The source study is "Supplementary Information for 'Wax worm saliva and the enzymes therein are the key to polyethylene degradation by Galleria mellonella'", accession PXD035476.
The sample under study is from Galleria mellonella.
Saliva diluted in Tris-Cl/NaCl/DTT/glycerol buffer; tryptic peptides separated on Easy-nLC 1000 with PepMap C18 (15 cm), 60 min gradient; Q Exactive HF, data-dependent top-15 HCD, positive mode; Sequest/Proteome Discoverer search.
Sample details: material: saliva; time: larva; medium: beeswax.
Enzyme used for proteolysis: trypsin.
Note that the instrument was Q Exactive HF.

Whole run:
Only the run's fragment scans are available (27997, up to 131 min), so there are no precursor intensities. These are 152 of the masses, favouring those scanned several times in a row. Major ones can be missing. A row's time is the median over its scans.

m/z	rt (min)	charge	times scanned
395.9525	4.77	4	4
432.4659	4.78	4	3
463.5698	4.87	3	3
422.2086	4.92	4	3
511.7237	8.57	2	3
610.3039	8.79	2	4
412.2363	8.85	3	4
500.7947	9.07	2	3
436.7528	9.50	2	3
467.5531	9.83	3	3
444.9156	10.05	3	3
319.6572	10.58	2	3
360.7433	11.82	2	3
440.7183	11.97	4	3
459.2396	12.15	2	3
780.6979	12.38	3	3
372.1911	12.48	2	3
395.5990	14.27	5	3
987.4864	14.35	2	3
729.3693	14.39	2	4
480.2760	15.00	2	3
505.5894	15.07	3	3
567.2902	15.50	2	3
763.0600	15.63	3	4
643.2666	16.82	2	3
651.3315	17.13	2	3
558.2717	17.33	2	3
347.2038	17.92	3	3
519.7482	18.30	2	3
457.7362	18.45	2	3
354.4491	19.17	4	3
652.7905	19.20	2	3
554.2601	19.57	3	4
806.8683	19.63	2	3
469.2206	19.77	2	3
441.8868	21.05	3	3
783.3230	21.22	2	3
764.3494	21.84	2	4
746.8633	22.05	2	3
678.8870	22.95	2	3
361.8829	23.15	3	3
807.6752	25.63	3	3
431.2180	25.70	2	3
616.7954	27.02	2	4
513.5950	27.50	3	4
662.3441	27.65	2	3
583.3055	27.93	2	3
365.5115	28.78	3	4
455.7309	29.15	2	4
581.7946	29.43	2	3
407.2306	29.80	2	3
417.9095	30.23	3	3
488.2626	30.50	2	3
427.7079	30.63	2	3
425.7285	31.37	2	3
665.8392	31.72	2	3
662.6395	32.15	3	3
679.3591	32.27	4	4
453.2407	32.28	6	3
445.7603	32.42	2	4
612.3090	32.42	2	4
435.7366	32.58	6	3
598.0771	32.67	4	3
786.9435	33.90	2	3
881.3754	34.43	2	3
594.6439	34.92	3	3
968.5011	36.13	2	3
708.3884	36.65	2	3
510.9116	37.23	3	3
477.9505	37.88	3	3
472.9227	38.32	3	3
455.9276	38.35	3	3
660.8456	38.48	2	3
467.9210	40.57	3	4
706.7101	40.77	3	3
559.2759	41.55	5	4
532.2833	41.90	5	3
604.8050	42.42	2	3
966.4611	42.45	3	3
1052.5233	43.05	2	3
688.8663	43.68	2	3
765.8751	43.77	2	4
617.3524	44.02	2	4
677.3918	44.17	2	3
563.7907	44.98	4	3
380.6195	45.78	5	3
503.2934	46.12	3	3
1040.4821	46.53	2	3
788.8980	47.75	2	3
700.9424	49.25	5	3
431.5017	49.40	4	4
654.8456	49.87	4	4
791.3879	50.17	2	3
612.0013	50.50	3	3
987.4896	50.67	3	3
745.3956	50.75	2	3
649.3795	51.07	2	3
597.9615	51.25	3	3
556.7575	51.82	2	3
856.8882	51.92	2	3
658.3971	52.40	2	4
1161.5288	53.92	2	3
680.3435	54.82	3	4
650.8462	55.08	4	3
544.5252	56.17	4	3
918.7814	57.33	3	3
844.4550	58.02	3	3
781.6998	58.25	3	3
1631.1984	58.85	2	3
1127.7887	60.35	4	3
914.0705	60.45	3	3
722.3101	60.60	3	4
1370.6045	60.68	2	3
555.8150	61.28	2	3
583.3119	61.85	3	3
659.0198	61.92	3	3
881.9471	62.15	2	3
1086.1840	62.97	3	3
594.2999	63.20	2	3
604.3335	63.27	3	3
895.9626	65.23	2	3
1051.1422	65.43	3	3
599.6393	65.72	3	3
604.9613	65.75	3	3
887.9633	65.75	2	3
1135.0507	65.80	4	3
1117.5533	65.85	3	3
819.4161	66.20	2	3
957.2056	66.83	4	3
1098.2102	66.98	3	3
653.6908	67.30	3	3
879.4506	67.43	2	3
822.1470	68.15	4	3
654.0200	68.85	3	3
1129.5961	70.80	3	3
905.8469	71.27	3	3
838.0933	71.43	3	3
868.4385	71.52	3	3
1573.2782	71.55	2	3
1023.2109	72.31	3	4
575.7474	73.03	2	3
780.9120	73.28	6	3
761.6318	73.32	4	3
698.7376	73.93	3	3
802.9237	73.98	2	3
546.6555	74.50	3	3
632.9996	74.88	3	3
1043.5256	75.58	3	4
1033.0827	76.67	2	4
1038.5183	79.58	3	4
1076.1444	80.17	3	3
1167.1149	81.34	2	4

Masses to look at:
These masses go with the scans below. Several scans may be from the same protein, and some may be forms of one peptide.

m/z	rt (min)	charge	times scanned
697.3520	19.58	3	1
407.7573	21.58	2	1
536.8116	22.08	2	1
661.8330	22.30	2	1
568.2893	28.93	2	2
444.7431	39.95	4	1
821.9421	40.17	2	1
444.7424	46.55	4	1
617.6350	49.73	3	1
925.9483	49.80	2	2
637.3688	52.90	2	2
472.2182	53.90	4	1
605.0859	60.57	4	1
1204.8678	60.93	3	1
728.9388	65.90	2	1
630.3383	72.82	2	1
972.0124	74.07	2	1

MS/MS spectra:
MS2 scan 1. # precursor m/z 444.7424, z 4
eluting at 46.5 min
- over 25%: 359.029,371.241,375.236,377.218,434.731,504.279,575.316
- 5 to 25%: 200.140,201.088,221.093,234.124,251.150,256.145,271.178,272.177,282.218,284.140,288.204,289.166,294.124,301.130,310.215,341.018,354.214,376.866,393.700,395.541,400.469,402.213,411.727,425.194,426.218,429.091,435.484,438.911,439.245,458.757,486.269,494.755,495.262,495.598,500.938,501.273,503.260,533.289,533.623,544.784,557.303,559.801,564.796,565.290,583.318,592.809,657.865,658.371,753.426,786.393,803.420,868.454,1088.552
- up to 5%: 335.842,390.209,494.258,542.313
Call: KLHYFNLN(deam)GLAESIR - probable, 95%
From: glutathione transferase (LOC113510337, A0A6J1W9D2)
Peak assignments: y2-NH3 = 271.178, y2 = 288.204, y3 = 375.236, b6-NH3++ = 393.700, b6++ = 402.213, b7++ = 458.757, y4-H2O = 486.269, y4 = 504.279, b4 = 542.313, b9++ = 544.784, y5-H2O = 557.303, y5 = 575.316, b10-NH3++ = 592.809, b6-NH3 = 786.393, b6 = 803.420, b9 = 1088.552

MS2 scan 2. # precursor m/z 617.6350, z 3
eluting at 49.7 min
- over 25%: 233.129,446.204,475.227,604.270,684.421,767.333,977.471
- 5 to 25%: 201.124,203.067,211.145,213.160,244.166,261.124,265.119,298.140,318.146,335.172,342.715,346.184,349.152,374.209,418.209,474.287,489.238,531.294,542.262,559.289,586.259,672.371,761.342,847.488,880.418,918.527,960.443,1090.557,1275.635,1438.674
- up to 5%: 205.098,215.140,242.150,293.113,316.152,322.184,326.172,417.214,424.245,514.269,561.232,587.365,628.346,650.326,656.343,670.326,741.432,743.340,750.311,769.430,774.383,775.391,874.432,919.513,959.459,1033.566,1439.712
Call: DSLPYGQLPLYEEGNR - confident, 99%
From: glutathione transferase (LOC113510337, A0A6J1W9D2)
Peak assignments: internal SL = 201.124, b2 = 203.067, internal LP = 211.145, internal PY-CO = 233.129, internal QL = 242.150, internal PY = 261.124, internal YE-CO = 265.119, internal YE = 293.113, b3-H2O = 298.140, b3 = 316.152, internal PYG = 318.146, y3 = 346.184, internal YGQ = 349.152, internal LPY = 374.209, internal PYGQ = 446.204, y4 = 475.227, y8++ = 489.238, internal PYGQL = 559.289, y5-H2O = 586.259, y5 = 604.270, internal PYGQLP = 656.343, b7-H2O = 743.340, y6-NH3 = 750.311, b7 = 761.342, y6 = 767.333, b8 = 874.432, y7 = 880.418, y8-H2O = 959.459, y8-NH3 = 960.443, y8 = 977.471, y9 = 1090.557, y11 = 1275.635

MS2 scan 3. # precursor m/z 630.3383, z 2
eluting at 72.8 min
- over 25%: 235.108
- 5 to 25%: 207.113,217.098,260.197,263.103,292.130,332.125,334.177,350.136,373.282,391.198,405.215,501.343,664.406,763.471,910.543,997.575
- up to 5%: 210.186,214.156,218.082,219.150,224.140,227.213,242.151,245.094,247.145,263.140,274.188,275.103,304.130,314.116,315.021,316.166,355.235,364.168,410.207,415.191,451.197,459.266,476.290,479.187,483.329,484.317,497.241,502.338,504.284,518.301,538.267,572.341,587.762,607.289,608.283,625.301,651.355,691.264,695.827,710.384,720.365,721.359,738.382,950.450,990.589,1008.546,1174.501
Call: DFSFVYQLLK - confident, 99%
From: 3-hydroxyisobutyrate dehydrogenase (LOC113520466, A0ABM3MFQ5)
Peak assignments: internal QL-CO = 214.156, internal FV-CO = 219.150, a2 = 235.108, internal QL = 242.151, b2-H2O = 245.094, internal FV = 247.145, y2 = 260.197, b2 = 263.103, internal VY = 263.140, internal YQ = 292.130, internal SFV-H2O = 316.166, b3-H2O = 332.125, internal SFV = 334.177, b3 = 350.136, internal QLL = 355.235, y3 = 373.282, internal VYQ = 391.198, internal YQL = 405.215, internal FVY = 410.207, y4-H2O = 483.329, y4-NH3 = 484.317, internal SFVY = 497.241, y4 = 501.343, internal VYQL = 504.284, internal YQLL = 518.301, internal FVYQ = 538.267, y5 = 664.406, y6 = 763.471, y7 = 910.543, y8 = 997.575

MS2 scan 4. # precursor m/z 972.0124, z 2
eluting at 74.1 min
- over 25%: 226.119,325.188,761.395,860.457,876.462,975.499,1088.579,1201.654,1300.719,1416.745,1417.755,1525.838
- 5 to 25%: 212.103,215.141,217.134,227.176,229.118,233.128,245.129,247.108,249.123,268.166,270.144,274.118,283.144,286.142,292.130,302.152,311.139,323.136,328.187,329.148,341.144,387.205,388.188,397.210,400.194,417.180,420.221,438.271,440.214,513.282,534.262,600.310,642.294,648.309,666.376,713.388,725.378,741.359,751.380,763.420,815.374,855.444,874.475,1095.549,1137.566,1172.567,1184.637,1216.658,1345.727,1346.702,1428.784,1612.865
Call: MGLDPQVLLDVLNNSSAR with an M+1 precursor - confident, 99%
From: 3-hydroxyisobutyrate dehydrogenase (LOC113520466, A0ABM3MFQ5)
Peak assignments: internal PQ = 226.119, internal LL = 227.176, internal LD = 229.118, internal GLD = 286.142, b3 = 302.152, internal PQV = 325.188, internal LDV = 328.187, internal DPQ = 341.144, b4 = 417.180, y4 = 420.221, internal PQVL = 438.271, internal DPQV = 440.214, y5 = 534.262, b6 = 642.294, y6 = 648.309, b7 = 741.359, y7 = 761.395, y14++ = 763.420, y8 = 860.457, y9 = 975.499, y10 = 1088.579, y11-NH3 = 1184.637, y11 = 1201.654, y12 = 1300.719, y13 = 1428.784, y14 = 1525.838

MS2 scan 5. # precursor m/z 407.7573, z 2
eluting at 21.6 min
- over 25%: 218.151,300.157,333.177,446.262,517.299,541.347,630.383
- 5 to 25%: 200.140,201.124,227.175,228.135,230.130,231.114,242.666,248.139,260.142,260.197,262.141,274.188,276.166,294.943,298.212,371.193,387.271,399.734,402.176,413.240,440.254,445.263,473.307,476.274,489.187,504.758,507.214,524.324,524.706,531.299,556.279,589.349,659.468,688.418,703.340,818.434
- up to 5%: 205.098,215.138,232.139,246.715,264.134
Call: AIIALDAK - probable, 90%
From: Transforming growth factor beta-1-induced transcript 1 protein-like (LOC113519930, A0A6J1WXJ6)
Peak assignments: y2-H2O = 200.140, y2-NH3 = 201.124, y2 = 218.151, internal II = 227.175, b3 = 298.212, internal ALD = 300.157, y3 = 333.177, internal ALDA = 371.193, internal IALD = 413.240, y4 = 446.262, y5 = 517.299, y6 = 630.383

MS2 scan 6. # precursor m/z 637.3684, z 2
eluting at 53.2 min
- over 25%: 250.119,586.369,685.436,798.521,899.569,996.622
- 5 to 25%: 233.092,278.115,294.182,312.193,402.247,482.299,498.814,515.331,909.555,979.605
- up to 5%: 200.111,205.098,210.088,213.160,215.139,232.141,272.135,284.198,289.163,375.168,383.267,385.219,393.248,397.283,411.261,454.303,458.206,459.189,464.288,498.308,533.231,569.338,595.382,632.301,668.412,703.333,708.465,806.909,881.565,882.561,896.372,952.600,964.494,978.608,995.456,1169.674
Call: NYPTIVALLNR - confident, 99%
From: glutathione transferase (LOC113510337, A0A6J1W9D2)
Peak assignments: internal IV = 213.160, internal TI = 215.139, a2 = 250.119, y2-NH3 = 272.135, b2 = 278.115, internal IVA = 284.198, y2 = 289.163, internal PTI-H2O = 294.182, internal PTI = 312.193, b3 = 375.168, y3-NH3 = 385.219, internal IVAL = 397.283, y3 = 402.247, internal PTIV = 411.261, b4-H2O = 458.206, b4-NH3 = 459.189, internal PTIVA = 482.299, y4-NH3 = 498.308, y9++ = 498.814, y4 = 515.331, y5-NH3 = 569.338, y5 = 586.369, internal PTIVAL = 595.382, y6-NH3 = 668.412, y6 = 685.436, y7 = 798.521, y8-H2O = 881.565, y8 = 899.569, y9-H2O = 978.608, y9 = 996.622

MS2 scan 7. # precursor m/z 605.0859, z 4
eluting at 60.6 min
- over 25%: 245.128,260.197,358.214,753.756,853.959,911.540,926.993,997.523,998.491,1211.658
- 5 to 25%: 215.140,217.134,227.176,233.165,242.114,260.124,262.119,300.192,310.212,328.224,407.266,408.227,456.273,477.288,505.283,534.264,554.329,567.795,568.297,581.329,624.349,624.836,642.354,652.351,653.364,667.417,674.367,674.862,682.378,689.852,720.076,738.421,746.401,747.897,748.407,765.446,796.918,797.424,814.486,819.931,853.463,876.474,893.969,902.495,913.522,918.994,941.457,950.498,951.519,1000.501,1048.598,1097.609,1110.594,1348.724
Call: no peptide assigned

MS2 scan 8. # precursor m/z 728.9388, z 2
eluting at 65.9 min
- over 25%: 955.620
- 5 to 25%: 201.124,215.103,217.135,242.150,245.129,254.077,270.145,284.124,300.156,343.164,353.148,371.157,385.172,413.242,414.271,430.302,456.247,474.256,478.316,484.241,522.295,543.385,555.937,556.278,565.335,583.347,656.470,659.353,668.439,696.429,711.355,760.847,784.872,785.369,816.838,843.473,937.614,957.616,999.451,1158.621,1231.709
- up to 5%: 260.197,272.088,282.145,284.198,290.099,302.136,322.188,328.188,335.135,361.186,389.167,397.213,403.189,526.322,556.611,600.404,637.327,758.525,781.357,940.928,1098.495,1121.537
Call: VDSSIPTTLLGILK - confident, 99%
From: Fumarylacetoacetate hydrolase domain-containing protein 2 (LOC113514344, A0A6J1WIK1)
Peak assignments: b2 = 215.103, y2 = 260.197, internal DSS-H2O = 272.088, internal PTT-H2O = 282.145, b3-H2O = 284.124, internal LLG = 284.198, internal DSS = 290.099, internal PTT = 300.156, b3 = 302.136, b4-H2O = 371.157, b4 = 389.167, internal IPTT = 413.242, y4 = 430.302, y9++ = 478.316, b5-H2O = 484.241, internal PTTLL = 526.322, y5 = 543.385, internal PTTLLG = 583.347, y6 = 656.470, y9-H2O = 937.614, y9 = 955.620

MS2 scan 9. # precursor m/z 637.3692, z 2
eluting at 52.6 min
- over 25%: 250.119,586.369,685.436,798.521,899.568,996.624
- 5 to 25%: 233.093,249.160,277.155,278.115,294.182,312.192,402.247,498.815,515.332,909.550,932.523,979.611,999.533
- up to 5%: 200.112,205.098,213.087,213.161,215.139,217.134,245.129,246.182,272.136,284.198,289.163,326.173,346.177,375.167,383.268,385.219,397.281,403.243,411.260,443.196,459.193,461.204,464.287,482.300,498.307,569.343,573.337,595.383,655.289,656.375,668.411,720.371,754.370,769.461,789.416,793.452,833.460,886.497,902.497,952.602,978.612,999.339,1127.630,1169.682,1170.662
Same precursor as scan 6. The peaks in common include scan 6's y3, y4, y5, y6, y7, y8, y9 and y9++.
Call: NYPTIVALLNR - confident, 99%
From: glutathione transferase (LOC113510337, A0A6J1W9D2)
Peak assignments: internal IV = 213.161, internal TI = 215.139, a2 = 250.119, y2-NH3 = 272.136, b2 = 278.115, internal IVA = 284.198, y2 = 289.163, internal PTI-H2O = 294.182, internal PTI = 312.192, b3 = 375.167, y3-NH3 = 385.219, internal IVAL = 397.281, y3 = 402.247, internal PTIV = 411.260, b4-NH3 = 459.193, internal PTIVA = 482.300, y4-NH3 = 498.307, y9++ = 498.815, y4 = 515.332, y5-NH3 = 569.343, y5 = 586.369, internal PTIVAL = 595.383, y6-NH3 = 668.411, y6 = 685.436, y7 = 798.521, y8 = 899.568, y9-H2O = 978.612, y9 = 996.624

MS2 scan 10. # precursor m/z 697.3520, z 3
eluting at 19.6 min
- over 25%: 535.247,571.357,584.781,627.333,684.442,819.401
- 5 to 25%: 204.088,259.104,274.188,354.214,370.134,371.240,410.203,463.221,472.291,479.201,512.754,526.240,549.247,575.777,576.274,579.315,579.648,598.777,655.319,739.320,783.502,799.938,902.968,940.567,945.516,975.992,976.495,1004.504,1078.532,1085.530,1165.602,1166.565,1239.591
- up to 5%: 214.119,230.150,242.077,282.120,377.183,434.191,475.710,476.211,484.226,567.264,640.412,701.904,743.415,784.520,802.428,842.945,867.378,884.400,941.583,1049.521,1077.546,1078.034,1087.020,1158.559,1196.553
Call: no reliable match

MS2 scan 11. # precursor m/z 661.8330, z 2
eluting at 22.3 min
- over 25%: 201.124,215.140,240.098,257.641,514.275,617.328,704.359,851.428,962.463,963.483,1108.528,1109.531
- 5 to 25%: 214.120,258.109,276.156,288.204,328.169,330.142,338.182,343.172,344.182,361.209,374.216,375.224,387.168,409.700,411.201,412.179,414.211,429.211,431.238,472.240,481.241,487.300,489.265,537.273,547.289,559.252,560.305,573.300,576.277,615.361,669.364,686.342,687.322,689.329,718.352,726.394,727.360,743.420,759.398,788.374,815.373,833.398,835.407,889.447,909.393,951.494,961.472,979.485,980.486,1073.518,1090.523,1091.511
Call: TLEQFSGANVEK - confident, 99%
From: Thioredoxin (Trx2, A0A3G1T1C0)
Peak assignments: internal NV = 214.120, b2 = 215.140, internal EQ-H2O = 240.098, internal EQ = 258.109, y2 = 276.156, internal SGAN = 330.142, b3 = 344.182, y3 = 375.224, b4 = 472.240, y9-H2O++ = 481.241, y4 = 489.265, y5 = 560.305, y6 = 617.328, y7-H2O = 686.342, y7 = 704.359, y8 = 851.428, y9-H2O = 961.472, y9-NH3 = 962.463, y9 = 979.485, y9 iso1 = 980.486, y10-H2O = 1090.523, y10-NH3 = 1091.511, y10 = 1108.528, y10 iso1 = 1109.531

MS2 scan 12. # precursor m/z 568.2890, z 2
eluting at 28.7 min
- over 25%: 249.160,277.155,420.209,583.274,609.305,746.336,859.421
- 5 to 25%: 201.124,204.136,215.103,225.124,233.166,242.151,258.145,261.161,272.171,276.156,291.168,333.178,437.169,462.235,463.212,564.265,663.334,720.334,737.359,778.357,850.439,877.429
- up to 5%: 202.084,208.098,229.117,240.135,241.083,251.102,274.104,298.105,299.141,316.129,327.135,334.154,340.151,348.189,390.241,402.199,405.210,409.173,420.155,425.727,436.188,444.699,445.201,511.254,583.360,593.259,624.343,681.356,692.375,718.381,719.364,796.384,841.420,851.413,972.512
Call: YILYYSGEK - confident, 99%
From: glutathione transferase (LOC113510337, A0A6J1W9D2)
Peak assignments: a2 = 249.160, internal YS = 251.102, y2-H2O = 258.145, internal SGE = 274.104, y2 = 276.156, b2 = 277.155, internal YY-CO = 299.141, internal YY = 327.135, y3 = 333.178, b3 = 390.241, y4-H2O = 402.199, y4 = 420.209, internal YSGE = 437.169, y5 = 583.274, y6 = 746.336, y7-H2O = 841.420, y7 = 859.421, y8 = 972.512

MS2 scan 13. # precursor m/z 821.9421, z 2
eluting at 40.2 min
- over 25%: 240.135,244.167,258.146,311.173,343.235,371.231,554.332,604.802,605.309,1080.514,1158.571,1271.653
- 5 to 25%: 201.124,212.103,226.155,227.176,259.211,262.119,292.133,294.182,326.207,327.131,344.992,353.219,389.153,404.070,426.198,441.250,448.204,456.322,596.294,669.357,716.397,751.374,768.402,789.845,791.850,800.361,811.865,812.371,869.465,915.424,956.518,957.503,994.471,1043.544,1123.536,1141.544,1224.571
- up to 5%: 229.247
Call: GSLLIDSSTVDPNVPK with an M+1 precursor - confident, 99%
From: 3-hydroxyisobutyrate dehydrogenase (LOC113520466, A0ABM3MFQ5)
Peak assignments: internal SL = 201.124, internal PN = 212.103, y2-H2O = 226.155, internal LL = 227.176, b3-H2O = 240.135, y2 = 244.167, b3 = 258.146, internal PNV = 311.173, y3-NH3 = 326.207, internal DPN = 327.131, y3 = 343.235, b4-H2O = 353.219, b4 = 371.231, internal VDPN = 426.198, y5 = 554.332, y6 = 669.357, y10 = 1043.544, y11-NH3 = 1141.544, y11 = 1158.571, y12 = 1271.653

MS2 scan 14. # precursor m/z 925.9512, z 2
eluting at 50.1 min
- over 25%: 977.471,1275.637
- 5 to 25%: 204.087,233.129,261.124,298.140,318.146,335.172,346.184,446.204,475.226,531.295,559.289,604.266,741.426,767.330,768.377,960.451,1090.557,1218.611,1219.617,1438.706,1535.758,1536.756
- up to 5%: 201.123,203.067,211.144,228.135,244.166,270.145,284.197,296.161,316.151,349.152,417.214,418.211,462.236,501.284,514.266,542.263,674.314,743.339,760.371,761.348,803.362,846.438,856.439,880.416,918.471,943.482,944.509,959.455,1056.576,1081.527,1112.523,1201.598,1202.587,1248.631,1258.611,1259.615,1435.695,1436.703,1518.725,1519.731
Same neutral mass as scan 2, in a different charge state and at about the same time. The peaks in common include scan 2's y3, y4, y5, y6, y7, y8, y9 and y11.
Call: DSLPYGQLPLYEEGNR - confident, 99%
From: glutathione transferase (LOC113510337, A0A6J1W9D2)
Peak assignments: internal SL = 201.123, b2 = 203.067, internal LP = 211.144, internal PY-CO = 233.129, internal PY = 261.124, b3-H2O = 298.140, b3 = 316.151, internal PYG = 318.146, y3 = 346.184, internal YGQ = 349.152, internal PYGQ = 446.204, internal YGQL = 462.236, y4 = 475.226, internal PYGQL = 559.289, y5 = 604.266, b7-H2O = 743.339, b7 = 761.348, y6 = 767.330, y13++ = 768.377, y7 = 880.416, y8-H2O = 959.455, y8-NH3 = 960.451, y8 = 977.471, y9 = 1090.557, y10-NH3 = 1201.598, y10 = 1218.611, y10 iso1 = 1219.617, y11-NH3 = 1258.611, y11-NH3 iso1 = 1259.615, y11 = 1275.637, y12 = 1438.706, y13-NH3 = 1518.725, y13-NH3 iso1 = 1519.731, y13 = 1535.758, y13 iso1 = 1536.756

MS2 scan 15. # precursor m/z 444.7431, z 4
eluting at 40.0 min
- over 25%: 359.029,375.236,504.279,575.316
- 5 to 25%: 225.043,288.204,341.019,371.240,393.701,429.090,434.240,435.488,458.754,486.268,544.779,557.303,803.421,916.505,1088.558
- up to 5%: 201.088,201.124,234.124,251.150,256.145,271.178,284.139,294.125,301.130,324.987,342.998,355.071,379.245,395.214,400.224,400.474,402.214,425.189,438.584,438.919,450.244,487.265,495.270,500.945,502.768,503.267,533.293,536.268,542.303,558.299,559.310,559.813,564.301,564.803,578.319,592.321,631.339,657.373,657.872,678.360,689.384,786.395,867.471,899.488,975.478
Same precursor as scan 1, but 7 min earlier. The peaks in common include that scan's b6++, b7++, b9, b9++, y2, y3, y4 and y5.
Call: KLHYFNLN(deam)GLAESIR - probable, 95%
From: glutathione transferase (LOC113510337, A0A6J1W9D2)
Peak assignments: internal AE = 201.088, internal SI = 201.124, internal LH = 251.150, y2-NH3 = 271.178, y2 = 288.204, internal HY = 301.130, y3 = 375.236, b3 = 379.245, b6-NH3++ = 393.701, b6++ = 402.214, b7-NH3++ = 450.244, b7++ = 458.754, y4-H2O = 486.268, y9++ = 487.265, y4 = 504.279, b9-NH3++ = 536.268, b4 = 542.303, b9++ = 544.779, y5-H2O = 557.303, y5 = 575.316, b10-H2O++ = 592.321, b5 = 689.384, b6-NH3 = 786.395, b6 = 803.421, b7-NH3 = 899.488, b7 = 916.505, b9 = 1088.558

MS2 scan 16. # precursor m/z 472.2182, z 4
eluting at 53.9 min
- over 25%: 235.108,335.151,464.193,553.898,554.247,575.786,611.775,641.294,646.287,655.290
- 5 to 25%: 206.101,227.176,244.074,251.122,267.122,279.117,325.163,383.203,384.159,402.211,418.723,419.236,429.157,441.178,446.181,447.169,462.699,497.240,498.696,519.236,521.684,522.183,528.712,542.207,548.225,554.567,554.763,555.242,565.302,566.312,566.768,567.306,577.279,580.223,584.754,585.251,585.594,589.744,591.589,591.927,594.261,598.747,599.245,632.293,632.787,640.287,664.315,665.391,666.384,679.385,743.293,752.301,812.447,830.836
Call: GGDSLAVYGAAM(ox)AELC(cam)ER - possible, 60%; alternatively another sequence or form - possible, 40%
From: Structural maintenance of chromosomes protein 6 isoform X1 (LOC113518084, A0ABM3MCJ6), if the peptide is right
Peak assignments: y3-H2O = 446.181, y3-NH3 = 447.169, y7++ = 462.699, y3 = 464.193, y4 = 577.279

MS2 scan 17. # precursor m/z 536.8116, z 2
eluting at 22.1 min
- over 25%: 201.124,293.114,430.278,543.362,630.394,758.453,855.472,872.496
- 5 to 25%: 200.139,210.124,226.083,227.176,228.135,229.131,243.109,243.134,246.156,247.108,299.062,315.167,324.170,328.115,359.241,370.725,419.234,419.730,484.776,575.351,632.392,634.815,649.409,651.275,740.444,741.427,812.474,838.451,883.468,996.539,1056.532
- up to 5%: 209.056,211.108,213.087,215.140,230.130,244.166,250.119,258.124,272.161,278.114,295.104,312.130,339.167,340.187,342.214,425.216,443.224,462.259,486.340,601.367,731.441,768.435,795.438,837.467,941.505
Call: SLNQSLAIAR - confident, 99%
From: glutathione transferase (LOC113510337, A0A6J1W9D2)
Peak assignments: internal LN-CO = 200.139, b2 = 201.124, internal LN = 228.135, y2-NH3 = 229.131, internal NQ = 243.109, y2 = 246.156, internal SLA = 272.161, b3 = 315.167, y3-NH3 = 342.214, y3 = 359.241, y7-H2O++ = 370.725, b4-H2O = 425.216, y4 = 430.278, b4 = 443.224, y9-NH3++ = 484.776, y5 = 543.362, y6 = 630.394, y7-H2O = 740.444, y7-NH3 = 741.427, y7 = 758.453, y8-NH3 = 855.472, y8 = 872.496

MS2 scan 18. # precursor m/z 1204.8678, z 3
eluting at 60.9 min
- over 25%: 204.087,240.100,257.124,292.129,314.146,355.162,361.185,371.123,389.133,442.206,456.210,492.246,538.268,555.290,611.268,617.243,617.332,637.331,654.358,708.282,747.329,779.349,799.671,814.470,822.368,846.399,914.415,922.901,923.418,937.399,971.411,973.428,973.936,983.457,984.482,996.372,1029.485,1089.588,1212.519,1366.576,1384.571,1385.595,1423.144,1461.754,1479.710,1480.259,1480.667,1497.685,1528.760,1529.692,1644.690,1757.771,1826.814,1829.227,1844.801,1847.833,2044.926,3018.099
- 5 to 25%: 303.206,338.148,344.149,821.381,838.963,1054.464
Call: none found

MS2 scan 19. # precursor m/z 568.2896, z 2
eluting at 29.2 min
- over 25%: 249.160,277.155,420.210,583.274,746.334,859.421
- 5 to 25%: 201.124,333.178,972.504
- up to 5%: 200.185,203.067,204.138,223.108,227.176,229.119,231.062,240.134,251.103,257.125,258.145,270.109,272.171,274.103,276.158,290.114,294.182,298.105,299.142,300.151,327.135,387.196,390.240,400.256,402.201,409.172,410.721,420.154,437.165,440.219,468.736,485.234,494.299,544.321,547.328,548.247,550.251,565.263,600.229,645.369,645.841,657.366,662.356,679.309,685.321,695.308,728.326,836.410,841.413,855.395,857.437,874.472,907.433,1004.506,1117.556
The same precursor as scan 12. Shared peaks include scan 12's b3, y2, y3, y4, y5, y6, y7 and y8.
Call: YILYYSGEK - confident, 99%
From: glutathione transferase (LOC113510337, A0A6J1W9D2)
Peak assignments: internal YS-CO = 223.108, internal IL = 227.176, a2 = 249.160, internal YS = 251.103, y2-H2O = 258.145, internal SGE = 274.103, y2 = 276.158, b2 = 277.155, internal YY-CO = 299.142, internal YY = 327.135, y3 = 333.178, b3 = 390.240, y4-H2O = 402.201, y4 = 420.210, internal YSGE = 437.165, internal LYY = 440.219, y5-H2O = 565.263, y5 = 583.274, y6-H2O = 728.326, y6 = 746.334, y7-H2O = 841.413, y7 = 859.421, y8 = 972.504

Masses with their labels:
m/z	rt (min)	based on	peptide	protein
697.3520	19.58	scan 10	unlabelled	-
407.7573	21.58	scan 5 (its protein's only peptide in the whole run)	AIIALDAK	Transforming growth factor beta-1-induced transcript 1 protein-like (A0A6J1WXJ6) (rests on one peptide)
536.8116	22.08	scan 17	SLNQSLAIAR	glutathione transferase (A0A6J1W9D2)
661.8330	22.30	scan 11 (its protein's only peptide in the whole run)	TLEQFSGANVEK	Trx2 (rests on one peptide)
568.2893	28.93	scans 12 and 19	YILYYSGEK	glutathione transferase (A0A6J1W9D2)
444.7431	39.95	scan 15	KLHYFNLN(deam)GLAESIR	glutathione transferase (A0A6J1W9D2)
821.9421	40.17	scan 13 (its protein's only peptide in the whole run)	GSLLIDSSTVDPNVPK with an M+1 precursor	3-hydroxyisobutyrate dehydrogenase (A0ABM3MFQ5) (rests on one peptide)
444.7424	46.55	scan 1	KLHYFNLN(deam)GLAESIR	glutathione transferase (A0A6J1W9D2)
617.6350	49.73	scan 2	DSLPYGQLPLYEEGNR	glutathione transferase (A0A6J1W9D2)
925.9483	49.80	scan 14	DSLPYGQLPLYEEGNR	glutathione transferase (A0A6J1W9D2)
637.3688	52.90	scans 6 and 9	NYPTIVALLNR	glutathione transferase (A0A6J1W9D2)
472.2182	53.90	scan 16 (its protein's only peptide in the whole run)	GGDSLAVYGAAM(ox)AELC(cam)ER (uncertain)	Structural maintenance of chromosomes protein 6 isoform X1 (A0ABM3MCJ6), if the peptide is right (rests on one peptide)
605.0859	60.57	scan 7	unlabelled	-
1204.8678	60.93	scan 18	unlabelled	-
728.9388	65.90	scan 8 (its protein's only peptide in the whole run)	VDSSIPTTLLGILK	Fumarylacetoacetate hydrolase domain-containing protein 2 (A0A6J1WIK1) (rests on one peptide)
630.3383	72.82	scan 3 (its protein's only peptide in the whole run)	DFSFVYQLLK	3-hydroxyisobutyrate dehydrogenase (A0ABM3MFQ5) (rests on one peptide)
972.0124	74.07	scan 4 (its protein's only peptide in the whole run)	MGLDPQVLLDVLNNSSAR with an M+1 precursor	3-hydroxyisobutyrate dehydrogenase (A0ABM3MFQ5) (rests on one peptide)

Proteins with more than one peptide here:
- Scans 1, 2, 6, 9, 12, 14, 15, 17 and 19: 5 peptides of glutathione transferase (LOC113510337, A0A6J1W9D2). These scans cover residues 4-27, 45-70 and 174-184 of its 203 residues.
- Scans 3, 4 and 13: 3 peptides of 3-hydroxyisobutyrate dehydrogenase (LOC113520466, A0ABM3MFQ5). These scans cover residues 112-127, 219-236 and 308-317 of its 323 residues.